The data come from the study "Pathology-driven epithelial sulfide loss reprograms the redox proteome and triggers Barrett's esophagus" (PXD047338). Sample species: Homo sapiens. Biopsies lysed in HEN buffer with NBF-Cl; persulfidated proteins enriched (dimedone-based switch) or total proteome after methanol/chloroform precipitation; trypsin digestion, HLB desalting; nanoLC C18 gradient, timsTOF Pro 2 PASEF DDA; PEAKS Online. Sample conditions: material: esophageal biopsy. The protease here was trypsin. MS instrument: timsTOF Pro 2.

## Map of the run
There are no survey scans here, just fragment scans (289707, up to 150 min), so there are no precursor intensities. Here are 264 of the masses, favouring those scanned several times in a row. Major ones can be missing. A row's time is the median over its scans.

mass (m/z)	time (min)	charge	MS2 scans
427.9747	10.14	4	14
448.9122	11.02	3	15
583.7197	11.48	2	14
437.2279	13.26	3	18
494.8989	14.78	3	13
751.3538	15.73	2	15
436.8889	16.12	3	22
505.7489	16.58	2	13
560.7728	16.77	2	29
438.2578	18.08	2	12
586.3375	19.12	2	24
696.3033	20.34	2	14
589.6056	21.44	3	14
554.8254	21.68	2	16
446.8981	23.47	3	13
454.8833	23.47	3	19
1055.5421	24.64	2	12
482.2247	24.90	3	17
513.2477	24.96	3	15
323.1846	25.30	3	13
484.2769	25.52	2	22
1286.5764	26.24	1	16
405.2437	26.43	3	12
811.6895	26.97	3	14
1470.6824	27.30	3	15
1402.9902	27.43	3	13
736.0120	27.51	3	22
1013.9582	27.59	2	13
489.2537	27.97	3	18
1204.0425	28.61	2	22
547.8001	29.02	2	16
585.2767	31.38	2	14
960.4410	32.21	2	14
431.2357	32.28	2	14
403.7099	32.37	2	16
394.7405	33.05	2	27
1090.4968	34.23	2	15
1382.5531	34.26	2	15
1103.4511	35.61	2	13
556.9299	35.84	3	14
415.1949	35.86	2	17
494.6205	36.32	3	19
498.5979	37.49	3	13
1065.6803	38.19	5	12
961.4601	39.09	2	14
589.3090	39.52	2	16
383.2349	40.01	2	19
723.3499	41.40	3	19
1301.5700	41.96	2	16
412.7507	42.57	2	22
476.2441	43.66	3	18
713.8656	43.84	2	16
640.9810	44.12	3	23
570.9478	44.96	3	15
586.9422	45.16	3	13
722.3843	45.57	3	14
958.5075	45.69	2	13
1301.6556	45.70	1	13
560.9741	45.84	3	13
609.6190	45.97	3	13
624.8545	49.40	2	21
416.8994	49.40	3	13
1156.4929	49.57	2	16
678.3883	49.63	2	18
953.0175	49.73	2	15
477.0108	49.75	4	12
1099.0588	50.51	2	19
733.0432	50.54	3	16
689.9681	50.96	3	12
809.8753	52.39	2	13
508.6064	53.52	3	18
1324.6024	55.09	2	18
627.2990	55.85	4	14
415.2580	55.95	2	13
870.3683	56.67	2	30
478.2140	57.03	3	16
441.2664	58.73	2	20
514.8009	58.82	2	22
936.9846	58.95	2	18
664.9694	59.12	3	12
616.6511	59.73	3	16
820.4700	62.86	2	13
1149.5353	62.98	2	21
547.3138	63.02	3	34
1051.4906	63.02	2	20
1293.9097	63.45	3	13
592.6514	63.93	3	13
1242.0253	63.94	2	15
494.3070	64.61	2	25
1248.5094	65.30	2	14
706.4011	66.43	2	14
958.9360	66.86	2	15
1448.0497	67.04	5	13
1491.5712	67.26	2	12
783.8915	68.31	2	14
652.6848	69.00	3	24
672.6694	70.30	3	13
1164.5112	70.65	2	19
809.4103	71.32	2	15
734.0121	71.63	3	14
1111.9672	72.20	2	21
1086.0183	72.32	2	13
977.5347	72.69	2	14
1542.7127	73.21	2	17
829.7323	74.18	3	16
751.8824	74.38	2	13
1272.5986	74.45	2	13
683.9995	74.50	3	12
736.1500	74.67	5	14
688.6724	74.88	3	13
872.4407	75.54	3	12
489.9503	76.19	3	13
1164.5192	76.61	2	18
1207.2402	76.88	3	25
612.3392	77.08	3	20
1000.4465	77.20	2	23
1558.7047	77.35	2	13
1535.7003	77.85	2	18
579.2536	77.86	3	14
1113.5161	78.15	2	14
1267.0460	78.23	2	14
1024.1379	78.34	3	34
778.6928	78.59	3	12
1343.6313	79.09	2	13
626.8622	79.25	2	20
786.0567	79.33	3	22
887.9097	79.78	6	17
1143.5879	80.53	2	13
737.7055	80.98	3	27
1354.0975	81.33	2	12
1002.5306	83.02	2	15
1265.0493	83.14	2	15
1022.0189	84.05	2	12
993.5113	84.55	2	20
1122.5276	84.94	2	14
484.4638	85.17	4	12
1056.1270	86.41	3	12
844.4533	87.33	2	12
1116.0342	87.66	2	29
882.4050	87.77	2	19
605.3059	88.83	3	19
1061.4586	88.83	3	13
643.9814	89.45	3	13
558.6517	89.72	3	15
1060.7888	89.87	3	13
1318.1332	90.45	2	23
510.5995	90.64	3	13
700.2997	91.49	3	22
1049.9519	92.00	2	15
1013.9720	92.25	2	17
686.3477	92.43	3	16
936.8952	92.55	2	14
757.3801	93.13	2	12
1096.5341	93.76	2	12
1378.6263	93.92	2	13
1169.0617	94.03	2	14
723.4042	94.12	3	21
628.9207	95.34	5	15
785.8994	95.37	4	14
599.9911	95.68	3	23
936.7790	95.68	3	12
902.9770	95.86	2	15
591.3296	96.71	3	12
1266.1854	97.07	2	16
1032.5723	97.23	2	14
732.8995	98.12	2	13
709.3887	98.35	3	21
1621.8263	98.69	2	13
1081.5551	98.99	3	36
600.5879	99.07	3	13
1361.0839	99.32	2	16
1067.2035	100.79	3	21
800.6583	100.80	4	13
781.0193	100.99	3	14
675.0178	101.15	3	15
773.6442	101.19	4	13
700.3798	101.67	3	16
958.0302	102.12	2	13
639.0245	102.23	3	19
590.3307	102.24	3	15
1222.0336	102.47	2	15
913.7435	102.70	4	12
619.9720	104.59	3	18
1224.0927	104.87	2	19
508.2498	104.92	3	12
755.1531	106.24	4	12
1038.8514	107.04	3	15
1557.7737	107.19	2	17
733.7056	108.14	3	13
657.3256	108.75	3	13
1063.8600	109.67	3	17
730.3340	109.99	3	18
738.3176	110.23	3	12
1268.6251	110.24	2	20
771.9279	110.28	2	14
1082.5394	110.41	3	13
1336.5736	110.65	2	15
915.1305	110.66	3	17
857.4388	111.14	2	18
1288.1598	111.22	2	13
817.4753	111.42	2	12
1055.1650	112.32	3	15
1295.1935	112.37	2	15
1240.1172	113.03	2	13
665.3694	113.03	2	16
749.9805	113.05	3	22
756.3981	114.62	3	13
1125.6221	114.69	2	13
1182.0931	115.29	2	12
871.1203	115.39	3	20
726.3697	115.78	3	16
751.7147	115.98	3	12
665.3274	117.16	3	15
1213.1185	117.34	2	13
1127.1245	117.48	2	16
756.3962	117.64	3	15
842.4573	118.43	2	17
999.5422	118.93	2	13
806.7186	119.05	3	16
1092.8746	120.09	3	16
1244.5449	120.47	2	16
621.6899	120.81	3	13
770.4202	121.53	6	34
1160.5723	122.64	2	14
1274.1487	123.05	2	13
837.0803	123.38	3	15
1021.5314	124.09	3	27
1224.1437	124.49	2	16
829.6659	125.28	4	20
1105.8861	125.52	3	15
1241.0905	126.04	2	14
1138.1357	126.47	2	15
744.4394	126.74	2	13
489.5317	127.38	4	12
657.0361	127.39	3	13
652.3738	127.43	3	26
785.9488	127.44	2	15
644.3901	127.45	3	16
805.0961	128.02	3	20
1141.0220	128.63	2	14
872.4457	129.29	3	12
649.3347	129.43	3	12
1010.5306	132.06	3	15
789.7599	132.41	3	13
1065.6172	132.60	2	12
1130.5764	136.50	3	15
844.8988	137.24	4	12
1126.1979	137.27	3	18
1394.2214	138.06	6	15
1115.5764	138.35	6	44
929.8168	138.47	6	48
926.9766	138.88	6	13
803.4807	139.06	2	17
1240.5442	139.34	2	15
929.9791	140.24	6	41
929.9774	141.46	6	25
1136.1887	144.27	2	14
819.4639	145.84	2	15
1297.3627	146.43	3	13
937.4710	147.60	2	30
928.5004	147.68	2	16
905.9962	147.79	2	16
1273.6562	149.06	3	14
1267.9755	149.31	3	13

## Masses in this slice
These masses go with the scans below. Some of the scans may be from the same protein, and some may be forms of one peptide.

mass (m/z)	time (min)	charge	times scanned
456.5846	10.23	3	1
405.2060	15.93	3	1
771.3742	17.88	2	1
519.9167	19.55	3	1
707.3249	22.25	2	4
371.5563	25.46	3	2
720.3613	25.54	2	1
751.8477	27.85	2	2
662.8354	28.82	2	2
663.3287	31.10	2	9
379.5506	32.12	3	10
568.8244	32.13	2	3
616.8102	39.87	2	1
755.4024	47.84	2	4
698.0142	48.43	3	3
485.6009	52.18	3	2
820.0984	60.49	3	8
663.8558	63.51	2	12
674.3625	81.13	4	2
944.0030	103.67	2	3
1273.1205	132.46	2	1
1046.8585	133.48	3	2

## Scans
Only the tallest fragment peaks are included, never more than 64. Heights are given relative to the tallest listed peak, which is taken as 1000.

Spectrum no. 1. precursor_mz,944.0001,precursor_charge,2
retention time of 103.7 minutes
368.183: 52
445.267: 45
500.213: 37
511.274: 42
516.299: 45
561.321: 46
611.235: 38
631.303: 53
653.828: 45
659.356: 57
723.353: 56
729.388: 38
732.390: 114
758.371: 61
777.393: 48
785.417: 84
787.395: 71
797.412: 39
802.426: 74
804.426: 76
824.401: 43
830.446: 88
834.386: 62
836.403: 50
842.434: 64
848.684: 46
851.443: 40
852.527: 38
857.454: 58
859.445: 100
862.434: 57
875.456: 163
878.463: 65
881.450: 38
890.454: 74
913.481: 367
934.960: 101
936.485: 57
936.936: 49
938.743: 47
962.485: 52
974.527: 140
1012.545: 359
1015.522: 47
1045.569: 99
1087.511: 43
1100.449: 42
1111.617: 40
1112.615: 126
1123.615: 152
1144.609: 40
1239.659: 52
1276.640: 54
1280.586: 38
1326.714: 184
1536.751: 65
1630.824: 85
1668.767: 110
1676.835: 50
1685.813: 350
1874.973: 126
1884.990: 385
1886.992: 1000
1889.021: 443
Ion assignments: 1886.992: parent, 913.481: y8, 1012.545: y9, 1326.714: y12, 875.456: b8, 974.527: b9, 1045.569: b10, 785.417: y6, 842.434: y7, 758.371: b7-H2O, 857.454: b8-H2O, 862.434: b16-NH3 2+, 659.356: b13 2+, 631.303: b6-NH3, 1239.659: y11, 1111.617: y10
Candidate sequences:
1. AVSFK(+27.99)SQVVAGTNYFIK (85%)

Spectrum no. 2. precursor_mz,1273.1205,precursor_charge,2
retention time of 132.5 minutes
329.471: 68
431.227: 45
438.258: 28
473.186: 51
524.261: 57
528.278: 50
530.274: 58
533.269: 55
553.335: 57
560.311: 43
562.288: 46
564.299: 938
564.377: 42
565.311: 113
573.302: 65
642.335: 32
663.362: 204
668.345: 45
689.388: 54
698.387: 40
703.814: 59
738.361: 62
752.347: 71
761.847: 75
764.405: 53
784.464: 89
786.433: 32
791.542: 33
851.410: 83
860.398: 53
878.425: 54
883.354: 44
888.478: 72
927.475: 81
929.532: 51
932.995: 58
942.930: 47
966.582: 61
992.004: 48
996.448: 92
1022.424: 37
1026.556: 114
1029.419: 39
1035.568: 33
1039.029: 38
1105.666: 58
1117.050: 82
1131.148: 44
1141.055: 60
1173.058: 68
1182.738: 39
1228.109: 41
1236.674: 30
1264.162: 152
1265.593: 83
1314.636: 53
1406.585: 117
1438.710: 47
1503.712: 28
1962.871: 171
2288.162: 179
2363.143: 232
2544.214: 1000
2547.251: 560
Ion assignments: 564.299: y5, 2363.143: b21-NH3, 663.362: y6, 1406.585: b12, 1026.556: y9, 851.410: b15-H2O 2+, 927.475: y8, 703.814: b12 2+, 860.398: b15 2+, 1029.419: b9
Candidate sequences:
1. NEDEDSPNKLYTLVTYVPVTTF (65%)

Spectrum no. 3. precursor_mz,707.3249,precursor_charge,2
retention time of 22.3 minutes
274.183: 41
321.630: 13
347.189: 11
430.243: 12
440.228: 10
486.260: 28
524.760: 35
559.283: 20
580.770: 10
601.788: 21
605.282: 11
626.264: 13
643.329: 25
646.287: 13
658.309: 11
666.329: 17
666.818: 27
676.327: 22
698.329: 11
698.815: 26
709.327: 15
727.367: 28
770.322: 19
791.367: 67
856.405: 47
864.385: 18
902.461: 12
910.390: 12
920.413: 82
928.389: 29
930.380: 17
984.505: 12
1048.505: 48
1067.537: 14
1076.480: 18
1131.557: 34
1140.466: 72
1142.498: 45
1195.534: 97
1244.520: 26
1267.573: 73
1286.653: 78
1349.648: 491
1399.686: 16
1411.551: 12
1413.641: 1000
Ion assignments: 1413.641: parent, 1195.534: y10, 920.413: y8, 1140.466: b10, 791.367: y7, 1048.505: y9, 274.183: y2, 524.760: y9 2+, 928.389: b8, 486.260: y4, 727.367: y7-CH4SO, 698.815: parent-NH3 2+, 559.283: b5-CH4SO, 770.322: b6, 864.385: b8-CH4SO, 984.505: y9-CH4SO, 430.243: b4-CH4SO, 910.390: b8-H2O, 698.329: parent-H2O 2+, 605.282: b5-H2O
Candidate sequences:
1. FAM(+15.99)KEM(+15.99)GTPDVR (99%)

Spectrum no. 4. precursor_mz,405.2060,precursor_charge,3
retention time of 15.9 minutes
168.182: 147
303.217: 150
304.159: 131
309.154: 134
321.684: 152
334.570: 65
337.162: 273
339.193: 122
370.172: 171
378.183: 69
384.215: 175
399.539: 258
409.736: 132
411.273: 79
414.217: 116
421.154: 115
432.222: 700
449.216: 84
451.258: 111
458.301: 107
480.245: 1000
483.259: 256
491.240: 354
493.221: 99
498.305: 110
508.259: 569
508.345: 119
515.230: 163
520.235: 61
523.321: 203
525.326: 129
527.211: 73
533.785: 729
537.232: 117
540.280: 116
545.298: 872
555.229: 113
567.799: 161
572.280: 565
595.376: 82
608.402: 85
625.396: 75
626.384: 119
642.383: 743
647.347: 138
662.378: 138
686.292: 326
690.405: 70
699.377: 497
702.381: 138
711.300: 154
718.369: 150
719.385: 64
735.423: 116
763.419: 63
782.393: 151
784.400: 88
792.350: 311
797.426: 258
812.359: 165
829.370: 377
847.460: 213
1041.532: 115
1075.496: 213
Ion assignments: 545.298: y4, 533.785: y10 2+, 432.222: y3, 508.259: b6-CH4SO, 699.377: y6, 399.539: parent-NH3 3+, 515.230: b5, 321.684: y5 2+, 782.393: b8, 309.154: internal-GPGP, 304.159: y2, 414.217: y3-H2O, 555.229: b6-NH3
Candidate sequences:
1. M(+15.99)GRGPGPLQER (99%)

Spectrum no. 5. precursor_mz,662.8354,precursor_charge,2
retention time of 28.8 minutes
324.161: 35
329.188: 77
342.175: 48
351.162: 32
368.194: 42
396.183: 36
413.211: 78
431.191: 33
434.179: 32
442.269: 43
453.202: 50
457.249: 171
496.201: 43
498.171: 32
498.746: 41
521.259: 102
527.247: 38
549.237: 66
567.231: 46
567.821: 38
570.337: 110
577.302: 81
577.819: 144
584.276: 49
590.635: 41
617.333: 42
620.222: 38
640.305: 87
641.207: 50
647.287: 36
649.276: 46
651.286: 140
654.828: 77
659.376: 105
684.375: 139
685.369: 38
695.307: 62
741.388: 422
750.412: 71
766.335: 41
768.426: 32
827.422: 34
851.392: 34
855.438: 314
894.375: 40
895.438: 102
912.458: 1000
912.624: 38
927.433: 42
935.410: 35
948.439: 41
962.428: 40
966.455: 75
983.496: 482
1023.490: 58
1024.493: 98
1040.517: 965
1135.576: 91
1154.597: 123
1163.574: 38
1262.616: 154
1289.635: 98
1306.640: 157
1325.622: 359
Ion assignments: 912.458: y9, 1040.517: y11, 983.496: y10, 855.438: y8, 457.249: y4, 684.375: y6, 570.337: y5, 895.438: y9-NH3, 577.302: y12 2+, 413.211: b5, 329.188: y3, 1023.490: y11-NH3, 453.202: b6-NH3, 584.276: b7, 342.175: b4, 396.183: b5-NH3, 324.161: b4-H2O, 851.392: b10-NH3
Candidate sequences:
1. GNLGAGNGNLQGPR (99%)

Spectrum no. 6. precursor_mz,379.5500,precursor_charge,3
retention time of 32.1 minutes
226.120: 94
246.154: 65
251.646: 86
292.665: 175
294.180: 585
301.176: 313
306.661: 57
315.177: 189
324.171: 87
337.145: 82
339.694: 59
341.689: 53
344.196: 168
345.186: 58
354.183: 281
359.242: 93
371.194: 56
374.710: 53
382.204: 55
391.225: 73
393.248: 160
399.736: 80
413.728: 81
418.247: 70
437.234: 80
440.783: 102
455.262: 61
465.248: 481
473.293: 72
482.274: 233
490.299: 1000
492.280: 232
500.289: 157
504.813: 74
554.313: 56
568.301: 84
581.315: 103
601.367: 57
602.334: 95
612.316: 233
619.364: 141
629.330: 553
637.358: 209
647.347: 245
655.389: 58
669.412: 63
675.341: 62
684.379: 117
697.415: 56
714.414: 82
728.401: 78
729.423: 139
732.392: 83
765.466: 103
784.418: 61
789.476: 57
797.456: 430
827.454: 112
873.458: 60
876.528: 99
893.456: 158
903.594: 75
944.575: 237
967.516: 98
Ion assignments: 490.299: y4, 294.180: y2, 629.330: b5-H2O, 647.347: b5, 482.274: b4-H2O, 315.177: b5-H2O 2+, 344.196: a3, 393.248: y3, 500.289: b4, 765.466: y6, 876.528: y7-NH3, 413.728: b7-NH3 2+
Candidate sequences:
1. ENKKFPVFK (99%)

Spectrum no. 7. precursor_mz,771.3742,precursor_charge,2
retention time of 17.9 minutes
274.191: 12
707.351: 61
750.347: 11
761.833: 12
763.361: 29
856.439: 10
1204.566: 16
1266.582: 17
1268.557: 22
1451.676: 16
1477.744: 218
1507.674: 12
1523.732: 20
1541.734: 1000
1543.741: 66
Ion assignments: 1268.557: b11, 1266.582: y11, 1204.566: b11-CH4SO, 274.191: y2
Candidate sequences:
1. KFAM(+15.99)KEM(+15.99)GTPDVR (60%)

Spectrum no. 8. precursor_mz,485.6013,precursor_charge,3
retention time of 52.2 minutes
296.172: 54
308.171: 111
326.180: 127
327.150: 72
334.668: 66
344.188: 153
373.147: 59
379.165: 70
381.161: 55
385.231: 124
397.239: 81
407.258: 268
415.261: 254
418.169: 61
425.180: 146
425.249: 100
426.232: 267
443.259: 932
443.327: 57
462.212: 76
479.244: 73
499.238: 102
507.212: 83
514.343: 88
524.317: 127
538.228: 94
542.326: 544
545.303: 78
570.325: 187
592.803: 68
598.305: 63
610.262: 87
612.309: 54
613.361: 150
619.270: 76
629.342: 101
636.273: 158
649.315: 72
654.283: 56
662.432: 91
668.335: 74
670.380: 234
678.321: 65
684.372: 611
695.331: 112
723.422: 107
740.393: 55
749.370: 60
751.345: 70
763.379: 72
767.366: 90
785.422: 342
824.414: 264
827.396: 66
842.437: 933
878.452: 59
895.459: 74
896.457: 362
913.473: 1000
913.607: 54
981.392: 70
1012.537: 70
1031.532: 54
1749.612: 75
Against scan 1, the neutral mass is about 432.20 Da lighter. Recurring here: scan 1's y6, y7, y8 and y9. Shifted by that mass: scan 1's b8 to 443.259 (b4 here), b9 to 542.326 (b5 here), b10 to 613.361 (b6 here).
Ion assignments: 913.473: y8, 842.437: y7, 443.259: b4, 684.372: y5, 542.326: b5, 896.457: y8-NH3, 785.422: y6, 407.258: y3, 426.232: b4-NH3, 824.414: y7-H2O, 415.261: a4, 670.380: b7, 570.325: y4, 344.188: b3, 613.361: b6, 425.180: internal-NYF, 326.180: b3-H2O, 524.317: b5-H2O, 425.249: b4-H2O, 895.459: y8-H2O, 1012.537: y9, 598.305: b11 2+
Candidate sequences:
1. KSQVVAGTNYFIK (99%)

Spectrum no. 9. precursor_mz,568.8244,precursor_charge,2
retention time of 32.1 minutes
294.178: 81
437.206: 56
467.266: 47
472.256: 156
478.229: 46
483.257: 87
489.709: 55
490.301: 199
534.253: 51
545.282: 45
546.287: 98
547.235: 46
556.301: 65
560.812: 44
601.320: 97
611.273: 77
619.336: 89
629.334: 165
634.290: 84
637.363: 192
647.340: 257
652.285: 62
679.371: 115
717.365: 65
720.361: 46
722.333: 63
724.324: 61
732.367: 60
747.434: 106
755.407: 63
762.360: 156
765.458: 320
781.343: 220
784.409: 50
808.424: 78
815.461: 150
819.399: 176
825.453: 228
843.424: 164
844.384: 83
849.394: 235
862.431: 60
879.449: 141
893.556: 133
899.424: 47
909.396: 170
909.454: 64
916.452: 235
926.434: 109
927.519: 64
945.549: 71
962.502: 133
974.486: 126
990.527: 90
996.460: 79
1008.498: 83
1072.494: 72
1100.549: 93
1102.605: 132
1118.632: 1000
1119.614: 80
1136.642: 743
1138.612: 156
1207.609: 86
Same neutral mass as scan 6, in a different charge state and at about the same time. The peaks in common include that scan's b5, y2, y4 and y6.
Ion assignments: 765.458: y6, 647.340: b5, 825.453: b7-H2O, 490.301: y4, 637.363: y5, 629.334: b5-H2O, 893.556: y7, 990.527: b8, 483.257: b4-NH3, 294.178: y2
Candidate sequences:
1. ENKKFPVFK (99%)

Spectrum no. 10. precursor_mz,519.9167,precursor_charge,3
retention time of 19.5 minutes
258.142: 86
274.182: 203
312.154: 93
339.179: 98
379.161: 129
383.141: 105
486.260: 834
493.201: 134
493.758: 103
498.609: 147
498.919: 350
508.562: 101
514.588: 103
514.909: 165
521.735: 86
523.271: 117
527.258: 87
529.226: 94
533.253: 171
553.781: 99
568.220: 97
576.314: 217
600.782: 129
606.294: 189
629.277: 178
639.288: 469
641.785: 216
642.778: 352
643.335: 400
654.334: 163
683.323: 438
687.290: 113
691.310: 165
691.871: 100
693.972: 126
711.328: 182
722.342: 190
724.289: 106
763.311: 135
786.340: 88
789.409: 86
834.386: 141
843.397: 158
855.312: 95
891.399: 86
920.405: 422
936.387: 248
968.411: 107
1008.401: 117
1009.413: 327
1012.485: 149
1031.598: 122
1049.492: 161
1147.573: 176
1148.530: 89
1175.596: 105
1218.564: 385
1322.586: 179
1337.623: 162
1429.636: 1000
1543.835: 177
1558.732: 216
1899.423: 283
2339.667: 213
Ion assignments: 1429.636: y12, 486.260: y4, 920.405: y8, 1218.564: y11-CH4SO, 642.778: b11 2+, 641.785: y11 2+, 274.182: y2, 493.201: b4-NH3, 312.154: internal-PDV
Candidate sequences:
1. KFAM(+31.99)KEM(+15.99)GTPDVR (35%)

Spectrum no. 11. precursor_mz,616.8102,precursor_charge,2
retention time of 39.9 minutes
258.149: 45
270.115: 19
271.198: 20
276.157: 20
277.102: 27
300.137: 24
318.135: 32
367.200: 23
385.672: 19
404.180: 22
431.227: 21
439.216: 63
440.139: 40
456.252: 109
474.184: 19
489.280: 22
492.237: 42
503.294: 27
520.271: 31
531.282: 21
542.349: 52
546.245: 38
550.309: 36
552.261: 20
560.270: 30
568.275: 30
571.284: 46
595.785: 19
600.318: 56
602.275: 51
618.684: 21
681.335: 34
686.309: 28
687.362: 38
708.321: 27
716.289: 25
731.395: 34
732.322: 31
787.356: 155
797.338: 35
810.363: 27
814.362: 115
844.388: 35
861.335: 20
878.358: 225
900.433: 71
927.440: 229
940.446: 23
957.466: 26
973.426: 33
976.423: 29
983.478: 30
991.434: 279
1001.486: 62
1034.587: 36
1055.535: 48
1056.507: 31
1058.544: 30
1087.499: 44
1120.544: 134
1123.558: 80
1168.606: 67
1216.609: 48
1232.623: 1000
Ion assignments: 1232.623: parent, 991.434: y7, 927.440: y7-CH4SO, 878.358: y6, 814.362: y6-CH4SO, 439.216: y3, 602.275: y4, 1055.535: y8-CH4SO, 258.149: y2-H2O, 973.426: y7-H2O, 560.270: y8 2+, 957.466: b7, 940.446: b7-NH3, 861.335: y6-NH3, 276.157: y2
Candidate sequences:
1. LKIM(+15.99)EYYEK (99%)

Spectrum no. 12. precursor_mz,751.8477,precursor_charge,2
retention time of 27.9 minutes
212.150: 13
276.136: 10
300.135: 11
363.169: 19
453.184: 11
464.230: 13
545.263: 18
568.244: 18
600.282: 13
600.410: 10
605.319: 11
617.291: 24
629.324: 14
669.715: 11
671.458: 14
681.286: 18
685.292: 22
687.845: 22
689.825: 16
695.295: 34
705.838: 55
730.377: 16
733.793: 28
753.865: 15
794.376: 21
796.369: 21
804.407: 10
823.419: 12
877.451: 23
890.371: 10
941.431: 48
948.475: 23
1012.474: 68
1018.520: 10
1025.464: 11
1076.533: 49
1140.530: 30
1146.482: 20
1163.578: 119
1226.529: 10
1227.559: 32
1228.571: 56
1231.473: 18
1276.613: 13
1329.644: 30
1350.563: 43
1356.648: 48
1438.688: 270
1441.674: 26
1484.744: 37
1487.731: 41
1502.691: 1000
Ion assignments: 1502.691: parent, 1012.474: y8, 1076.533: y9-CH4SO, 941.431: y7, 1227.559: b10, 1140.530: y9, 617.291: y5-CH4SO, 948.475: y8-CH4SO, 794.376: y6, 363.169: b3, 681.286: y5, 804.407: b7-H2O, 276.136: b2
Candidate sequences:
1. M(+15.99)KSQAFIEM(+15.99)ETR (90%)

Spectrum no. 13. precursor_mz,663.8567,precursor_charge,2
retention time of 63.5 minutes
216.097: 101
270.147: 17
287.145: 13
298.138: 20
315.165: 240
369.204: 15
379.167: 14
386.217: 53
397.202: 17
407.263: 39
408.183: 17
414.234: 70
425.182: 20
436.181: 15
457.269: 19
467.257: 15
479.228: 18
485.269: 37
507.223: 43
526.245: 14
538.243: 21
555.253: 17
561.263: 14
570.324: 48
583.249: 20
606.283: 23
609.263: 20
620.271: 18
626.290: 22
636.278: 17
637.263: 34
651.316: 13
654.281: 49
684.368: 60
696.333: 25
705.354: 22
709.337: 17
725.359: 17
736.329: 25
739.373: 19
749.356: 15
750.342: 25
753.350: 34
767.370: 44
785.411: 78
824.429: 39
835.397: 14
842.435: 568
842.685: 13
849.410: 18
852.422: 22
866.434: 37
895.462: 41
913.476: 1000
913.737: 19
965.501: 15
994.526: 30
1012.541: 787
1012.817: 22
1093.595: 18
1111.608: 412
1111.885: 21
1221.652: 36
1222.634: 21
Against scan 8, this peptide measures about 128.08 Da lighter. Recurring here: scan 8's y3, y4, y5, y6, y7, y8 and y9. Moved by the same mass: that scan's b5 to 414.234 (b4 here), b6 to 485.269 (b5 here).
Ion assignments: 913.476: y8, 1012.541: y9, 842.435: y7, 1111.608: y10, 315.165: b3, 216.097: b2, 785.411: y6, 414.234: b4, 684.368: y5, 570.324: y4, 895.462: y8-H2O, 824.429: y7-H2O, 407.263: y3, 485.269: b5, 1221.652: y11-H2O, 994.526: y9-H2O, 1222.634: y11-NH3, 425.182: internal-NYF, 298.138: b3-NH3, 739.373: b8-H2O, 1093.595: y10-H2O, 397.202: b4-NH3, 436.181: internal-GTNY, 467.257: b5-H2O
Candidate sequences:
1. SQVVAGTNYFIK (99%)

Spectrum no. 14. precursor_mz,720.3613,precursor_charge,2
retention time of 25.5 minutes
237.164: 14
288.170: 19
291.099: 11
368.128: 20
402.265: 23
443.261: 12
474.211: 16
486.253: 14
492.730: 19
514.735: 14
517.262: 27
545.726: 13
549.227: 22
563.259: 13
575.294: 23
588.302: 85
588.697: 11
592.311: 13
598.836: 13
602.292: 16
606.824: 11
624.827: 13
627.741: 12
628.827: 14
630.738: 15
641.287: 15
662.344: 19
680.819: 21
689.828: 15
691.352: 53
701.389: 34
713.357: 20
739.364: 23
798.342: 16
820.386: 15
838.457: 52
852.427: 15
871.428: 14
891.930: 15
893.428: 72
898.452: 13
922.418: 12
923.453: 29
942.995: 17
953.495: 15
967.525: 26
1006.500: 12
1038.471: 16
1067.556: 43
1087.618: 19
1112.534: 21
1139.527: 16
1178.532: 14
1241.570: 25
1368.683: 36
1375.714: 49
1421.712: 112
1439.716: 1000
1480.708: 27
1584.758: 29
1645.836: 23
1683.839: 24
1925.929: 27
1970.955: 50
Ion assignments: 1439.716: parent, 588.302: y5, 838.457: y7, 1067.556: y9, 1368.683: y12, 701.389: y6, 923.453: b9, 517.262: y4, 474.211: b5, 1038.471: b10, 852.427: b8
Candidate sequences:
1. ATAETQHIADQVR (90%)

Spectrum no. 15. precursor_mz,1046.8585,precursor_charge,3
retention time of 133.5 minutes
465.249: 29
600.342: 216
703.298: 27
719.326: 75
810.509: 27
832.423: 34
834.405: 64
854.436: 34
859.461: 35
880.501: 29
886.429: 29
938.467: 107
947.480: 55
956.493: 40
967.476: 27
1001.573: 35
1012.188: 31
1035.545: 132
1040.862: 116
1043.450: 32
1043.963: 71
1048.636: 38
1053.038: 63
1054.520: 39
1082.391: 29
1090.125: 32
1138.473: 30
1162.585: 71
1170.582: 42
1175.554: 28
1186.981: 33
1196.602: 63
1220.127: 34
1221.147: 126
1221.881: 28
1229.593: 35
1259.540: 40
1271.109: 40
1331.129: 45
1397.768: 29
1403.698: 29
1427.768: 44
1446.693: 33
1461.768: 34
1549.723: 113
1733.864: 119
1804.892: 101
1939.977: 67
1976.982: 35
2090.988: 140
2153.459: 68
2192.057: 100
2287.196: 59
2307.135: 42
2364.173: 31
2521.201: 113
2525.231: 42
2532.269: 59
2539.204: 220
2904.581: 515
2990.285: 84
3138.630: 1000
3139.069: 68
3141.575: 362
Ion assignments: none made
Candidate sequences: unidentified

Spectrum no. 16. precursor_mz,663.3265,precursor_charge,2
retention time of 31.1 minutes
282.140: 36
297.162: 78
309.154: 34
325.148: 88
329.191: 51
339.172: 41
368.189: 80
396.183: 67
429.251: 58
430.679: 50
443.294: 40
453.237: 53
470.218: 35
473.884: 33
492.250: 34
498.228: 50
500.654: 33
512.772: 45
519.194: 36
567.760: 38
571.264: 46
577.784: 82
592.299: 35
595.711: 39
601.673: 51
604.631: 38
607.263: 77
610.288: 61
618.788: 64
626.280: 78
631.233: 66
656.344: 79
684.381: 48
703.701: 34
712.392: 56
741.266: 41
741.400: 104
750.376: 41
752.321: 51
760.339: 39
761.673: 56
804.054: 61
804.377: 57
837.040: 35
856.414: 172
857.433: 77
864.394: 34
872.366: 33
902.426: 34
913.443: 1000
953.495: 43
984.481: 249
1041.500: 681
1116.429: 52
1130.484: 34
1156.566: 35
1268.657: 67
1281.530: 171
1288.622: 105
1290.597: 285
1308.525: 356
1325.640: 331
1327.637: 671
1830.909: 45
Compared with scan 5, this peptide measures about 0.98 Da heavier. The peaks in common include that scan's y3 and y6. Shifted by that mass: scan 5's y8 to 856.414, y9 to 913.443, y10 to 984.481, y11 to 1041.500.
Ion assignments: 913.443: y9, 1041.500: y11, 1325.640: parent, 984.481: y10, 856.414: y8, 741.400: y7, 325.148: b4-NH3, 396.183: b5-NH3, 329.191: y3, 684.381: y6
Candidate sequences:
1. GNLGAGN(+0.98)GNLQGPR (98%)

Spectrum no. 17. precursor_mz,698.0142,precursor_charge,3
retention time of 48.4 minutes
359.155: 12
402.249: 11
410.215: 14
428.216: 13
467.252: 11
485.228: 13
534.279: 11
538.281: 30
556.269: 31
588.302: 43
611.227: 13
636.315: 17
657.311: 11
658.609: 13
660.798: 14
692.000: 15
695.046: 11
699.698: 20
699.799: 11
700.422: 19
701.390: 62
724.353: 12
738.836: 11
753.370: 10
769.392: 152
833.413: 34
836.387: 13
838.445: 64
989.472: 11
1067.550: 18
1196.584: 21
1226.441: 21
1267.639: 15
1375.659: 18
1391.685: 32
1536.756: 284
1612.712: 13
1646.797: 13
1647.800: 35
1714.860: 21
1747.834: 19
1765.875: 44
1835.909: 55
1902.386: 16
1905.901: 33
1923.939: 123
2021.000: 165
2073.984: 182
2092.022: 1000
Compared with scan 14, this peptide measures about 652.31 Da heavier. The peaks in common include scan 14's y5, y6, y7 and y9. Shifted by that mass: scan 14's y12 to 2021.000 (y19 here).
Ion assignments: 2092.022: parent, 1536.756: y14, 2021.000: y19, 1923.939: y18, 838.445: y7, 701.390: y6, 1765.875: y16, 588.302: y5, 1647.800: y15-NH3, 1905.901: y18-H2O, 556.269: b6, 1196.584: y10, 1747.834: y16-H2O, 1067.550: y9, 692.000: parent-H2O 3+, 1267.639: y11, 428.216: b5, 1646.797: y15-H2O, 724.353: b8, 359.155: internal-ETQ, 534.279: y9 2+, 402.249: y3
Candidate sequences:
1. APSATQPATAETQHIADQVR (99%)

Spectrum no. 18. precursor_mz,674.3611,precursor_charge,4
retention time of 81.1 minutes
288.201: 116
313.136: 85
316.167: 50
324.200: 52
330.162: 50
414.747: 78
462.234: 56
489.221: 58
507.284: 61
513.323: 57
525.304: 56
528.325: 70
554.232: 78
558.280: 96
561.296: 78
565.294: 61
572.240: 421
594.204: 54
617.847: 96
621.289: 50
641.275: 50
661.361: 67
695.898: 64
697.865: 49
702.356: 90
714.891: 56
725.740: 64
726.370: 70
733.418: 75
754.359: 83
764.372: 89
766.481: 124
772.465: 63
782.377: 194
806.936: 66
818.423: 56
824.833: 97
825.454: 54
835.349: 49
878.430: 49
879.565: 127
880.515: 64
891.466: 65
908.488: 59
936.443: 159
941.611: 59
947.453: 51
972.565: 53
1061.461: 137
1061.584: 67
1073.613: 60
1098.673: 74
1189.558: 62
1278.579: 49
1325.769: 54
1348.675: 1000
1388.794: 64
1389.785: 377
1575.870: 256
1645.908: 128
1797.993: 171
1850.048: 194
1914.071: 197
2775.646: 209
Ion assignments: 572.240: b5, 782.377: b7, 1797.993: y18-H2O, 936.443: b9, 1645.908: y16, 879.565: y8, 766.481: y7, 617.847: y11 2+, 558.280: internal-PYSPL, 702.356: b14 2+, 764.372: b7-H2O, 554.232: b5-H2O, 1388.794: y13, 908.488: y18 2+, 513.323: y5
Candidate sequences:
1. SHPYSPLPGLASVPGHM(+15.99)ALPRPGVIK (90%)

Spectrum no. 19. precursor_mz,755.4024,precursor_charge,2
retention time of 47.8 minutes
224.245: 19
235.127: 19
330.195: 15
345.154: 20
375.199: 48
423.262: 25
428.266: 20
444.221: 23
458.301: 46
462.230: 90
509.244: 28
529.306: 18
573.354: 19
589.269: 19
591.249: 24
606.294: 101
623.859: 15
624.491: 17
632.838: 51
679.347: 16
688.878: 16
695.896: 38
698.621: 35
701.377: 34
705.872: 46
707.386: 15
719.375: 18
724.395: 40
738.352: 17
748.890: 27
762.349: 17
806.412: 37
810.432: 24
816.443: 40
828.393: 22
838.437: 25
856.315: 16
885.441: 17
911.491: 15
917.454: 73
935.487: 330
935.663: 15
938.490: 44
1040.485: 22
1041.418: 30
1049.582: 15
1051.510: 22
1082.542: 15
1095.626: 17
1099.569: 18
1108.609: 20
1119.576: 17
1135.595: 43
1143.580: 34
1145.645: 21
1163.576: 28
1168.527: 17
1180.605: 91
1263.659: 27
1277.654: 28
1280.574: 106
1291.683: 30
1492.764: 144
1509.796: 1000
Ion assignments: 1509.796: parent, 935.487: y8, 606.294: internal-PHENK, 1180.605: b10, 462.230: b4, 375.199: b3, 705.872: y12 2+, 458.301: y4, 1135.595: y10, 701.377: y6, 1163.576: b10-NH3, 509.244: internal-HENK, 1277.654: b11, 1263.659: y11, 838.437: y7, 444.221: b4-H2O, 330.195: y3
Candidate sequences:
1. VFQSLPHENKPLT (99%)

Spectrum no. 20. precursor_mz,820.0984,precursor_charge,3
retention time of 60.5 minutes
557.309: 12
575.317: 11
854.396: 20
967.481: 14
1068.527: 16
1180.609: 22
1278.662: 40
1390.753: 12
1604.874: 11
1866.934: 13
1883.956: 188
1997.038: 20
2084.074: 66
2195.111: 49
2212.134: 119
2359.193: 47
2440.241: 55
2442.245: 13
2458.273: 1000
Compared with scan 19, the neutral mass is about 948.48 Da heavier. Shared peaks include that scan's b10. Shifted by that mass: scan 19's y3 to 1278.662 (y11 here), y8 to 1883.956 (y16 here), y10 to 2084.074 (y18 here), y11 to 2212.134 (y19 here).
Ion assignments: 2458.273: parent, 1883.956: y16, 2212.134: y19, 2084.074: y18, 2195.111: y19-NH3, 2359.193: y20, 1278.662: y11, 1180.609: b10, 1997.038: y17, 854.396: y7, 1068.527: y9, 967.481: y8, 1866.934: y16-NH3, 1390.753: b12, 557.309: b5-H2O, 575.317: b5, 1604.874: b14
Candidate sequences:
1. VFQSLPHENKPLTLSNYQTNK (90%)

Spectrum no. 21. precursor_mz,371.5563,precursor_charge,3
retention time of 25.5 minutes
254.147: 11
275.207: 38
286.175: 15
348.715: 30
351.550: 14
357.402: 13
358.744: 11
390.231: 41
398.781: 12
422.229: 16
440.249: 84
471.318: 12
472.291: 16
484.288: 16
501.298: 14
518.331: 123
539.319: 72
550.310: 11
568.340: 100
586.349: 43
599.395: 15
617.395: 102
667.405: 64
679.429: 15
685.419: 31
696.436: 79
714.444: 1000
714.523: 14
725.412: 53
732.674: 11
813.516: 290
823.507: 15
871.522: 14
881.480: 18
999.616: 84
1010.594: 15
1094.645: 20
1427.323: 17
Ion assignments: 714.444: y6, 813.516: y7, 518.331: y4, 617.395: y5, 568.340: internal-PVKDK, 440.249: internal-PVKD, 999.616: y9, 696.436: y6-H2O, 390.231: y3, 275.207: y2, 286.175: internal-SVV, 501.298: y4-NH3
Candidate sequences:
1. (+42.01)-ASVVPVKDKK (99%)

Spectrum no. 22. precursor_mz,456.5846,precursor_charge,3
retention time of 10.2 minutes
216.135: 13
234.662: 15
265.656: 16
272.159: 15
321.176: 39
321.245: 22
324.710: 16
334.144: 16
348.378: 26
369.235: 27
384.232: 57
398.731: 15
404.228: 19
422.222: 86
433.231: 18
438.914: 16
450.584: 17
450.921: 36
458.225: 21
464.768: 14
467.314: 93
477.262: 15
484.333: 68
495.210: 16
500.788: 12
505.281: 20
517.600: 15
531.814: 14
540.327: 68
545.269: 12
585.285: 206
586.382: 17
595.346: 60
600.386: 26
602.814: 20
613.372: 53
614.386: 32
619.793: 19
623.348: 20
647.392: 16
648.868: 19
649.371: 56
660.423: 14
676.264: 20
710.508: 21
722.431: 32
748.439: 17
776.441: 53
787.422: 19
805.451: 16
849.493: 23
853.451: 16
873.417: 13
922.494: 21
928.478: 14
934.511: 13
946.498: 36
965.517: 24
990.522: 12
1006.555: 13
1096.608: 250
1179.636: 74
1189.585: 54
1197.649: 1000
Ion assignments: 1197.649: y10, 1096.608: y9, 1179.636: y10-H2O, 602.814: b11-NH3 2+, 648.868: y11 2+, 450.584: parent-H2O 3+, 272.159: b3, 216.135: y2-H2O, 545.269: b6-H2O
Candidate sequences:
1. AVTGFSWRKTSK (65%)

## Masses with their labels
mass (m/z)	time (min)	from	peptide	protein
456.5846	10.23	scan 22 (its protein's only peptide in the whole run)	AVTGFSWRKTSK (uncertain)	DMXL2, if the peptide is right (rests on one peptide)
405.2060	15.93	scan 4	M(+15.99)GRGPGPLQER	MATR3
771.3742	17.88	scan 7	KFAM(+15.99)KEM(+15.99)GTPDVR (uncertain)	RPL31, if the peptide is right
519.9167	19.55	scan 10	KFAM(+31.99)KEM(+15.99)GTPDVR (only a guess)	RPL31, if the peptide is right
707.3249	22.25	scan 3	FAM(+15.99)KEM(+15.99)GTPDVR	RPL31
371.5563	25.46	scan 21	(+42.01)-ASVVPVKDKK	ATP5MF
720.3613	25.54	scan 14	ATAETQHIADQVR	CSTB
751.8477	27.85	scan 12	M(+15.99)KSQAFIEM(+15.99)ETR	MATR3
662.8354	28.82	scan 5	GNLGAGNGNLQGPR	MATR3
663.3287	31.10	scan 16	GNLGAGN(+0.98)GNLQGPR	MATR3
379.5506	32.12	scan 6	ENKKFPVFK	CSTB
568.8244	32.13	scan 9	ENKKFPVFK	CSTB
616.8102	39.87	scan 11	LKIM(+15.99)EYYEK	ATP6V1E1 (or a close relative)
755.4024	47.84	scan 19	VFQSLPHENKPLT	CSTB
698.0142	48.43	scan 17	APSATQPATAETQHIADQVR	CSTB
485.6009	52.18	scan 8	KSQVVAGTNYFIK	CSTB
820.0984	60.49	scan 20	VFQSLPHENKPLTLSNYQTNK	CSTB
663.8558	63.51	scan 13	SQVVAGTNYFIK	CSTB
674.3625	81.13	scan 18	SHPYSPLPGLASVPGHM(+15.99)ALPRPGVIK	FOSL2
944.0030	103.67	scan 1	AVSFK(+27.99)SQVVAGTNYFIK	CSTB
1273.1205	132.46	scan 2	NEDEDSPNKLYTLVTYVPVTTF (uncertain)	RPL31, if the peptide is right
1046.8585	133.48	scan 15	unknown	-

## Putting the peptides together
- Scans 1, 6, 8, 9, 13, 14, 17, 19 and 20: 8 peptides of Cystatin-B (CSTB, P04080). These scans cover residues 5-24, 31-56 and 69-89 of its 98 residues.
- Scans 4, 5, 12 and 16: 3 peptides of Matrin-3 (MATR3, P43243). These scans cover residues 253-263, 374-387 and 531-542 of its 847 residues.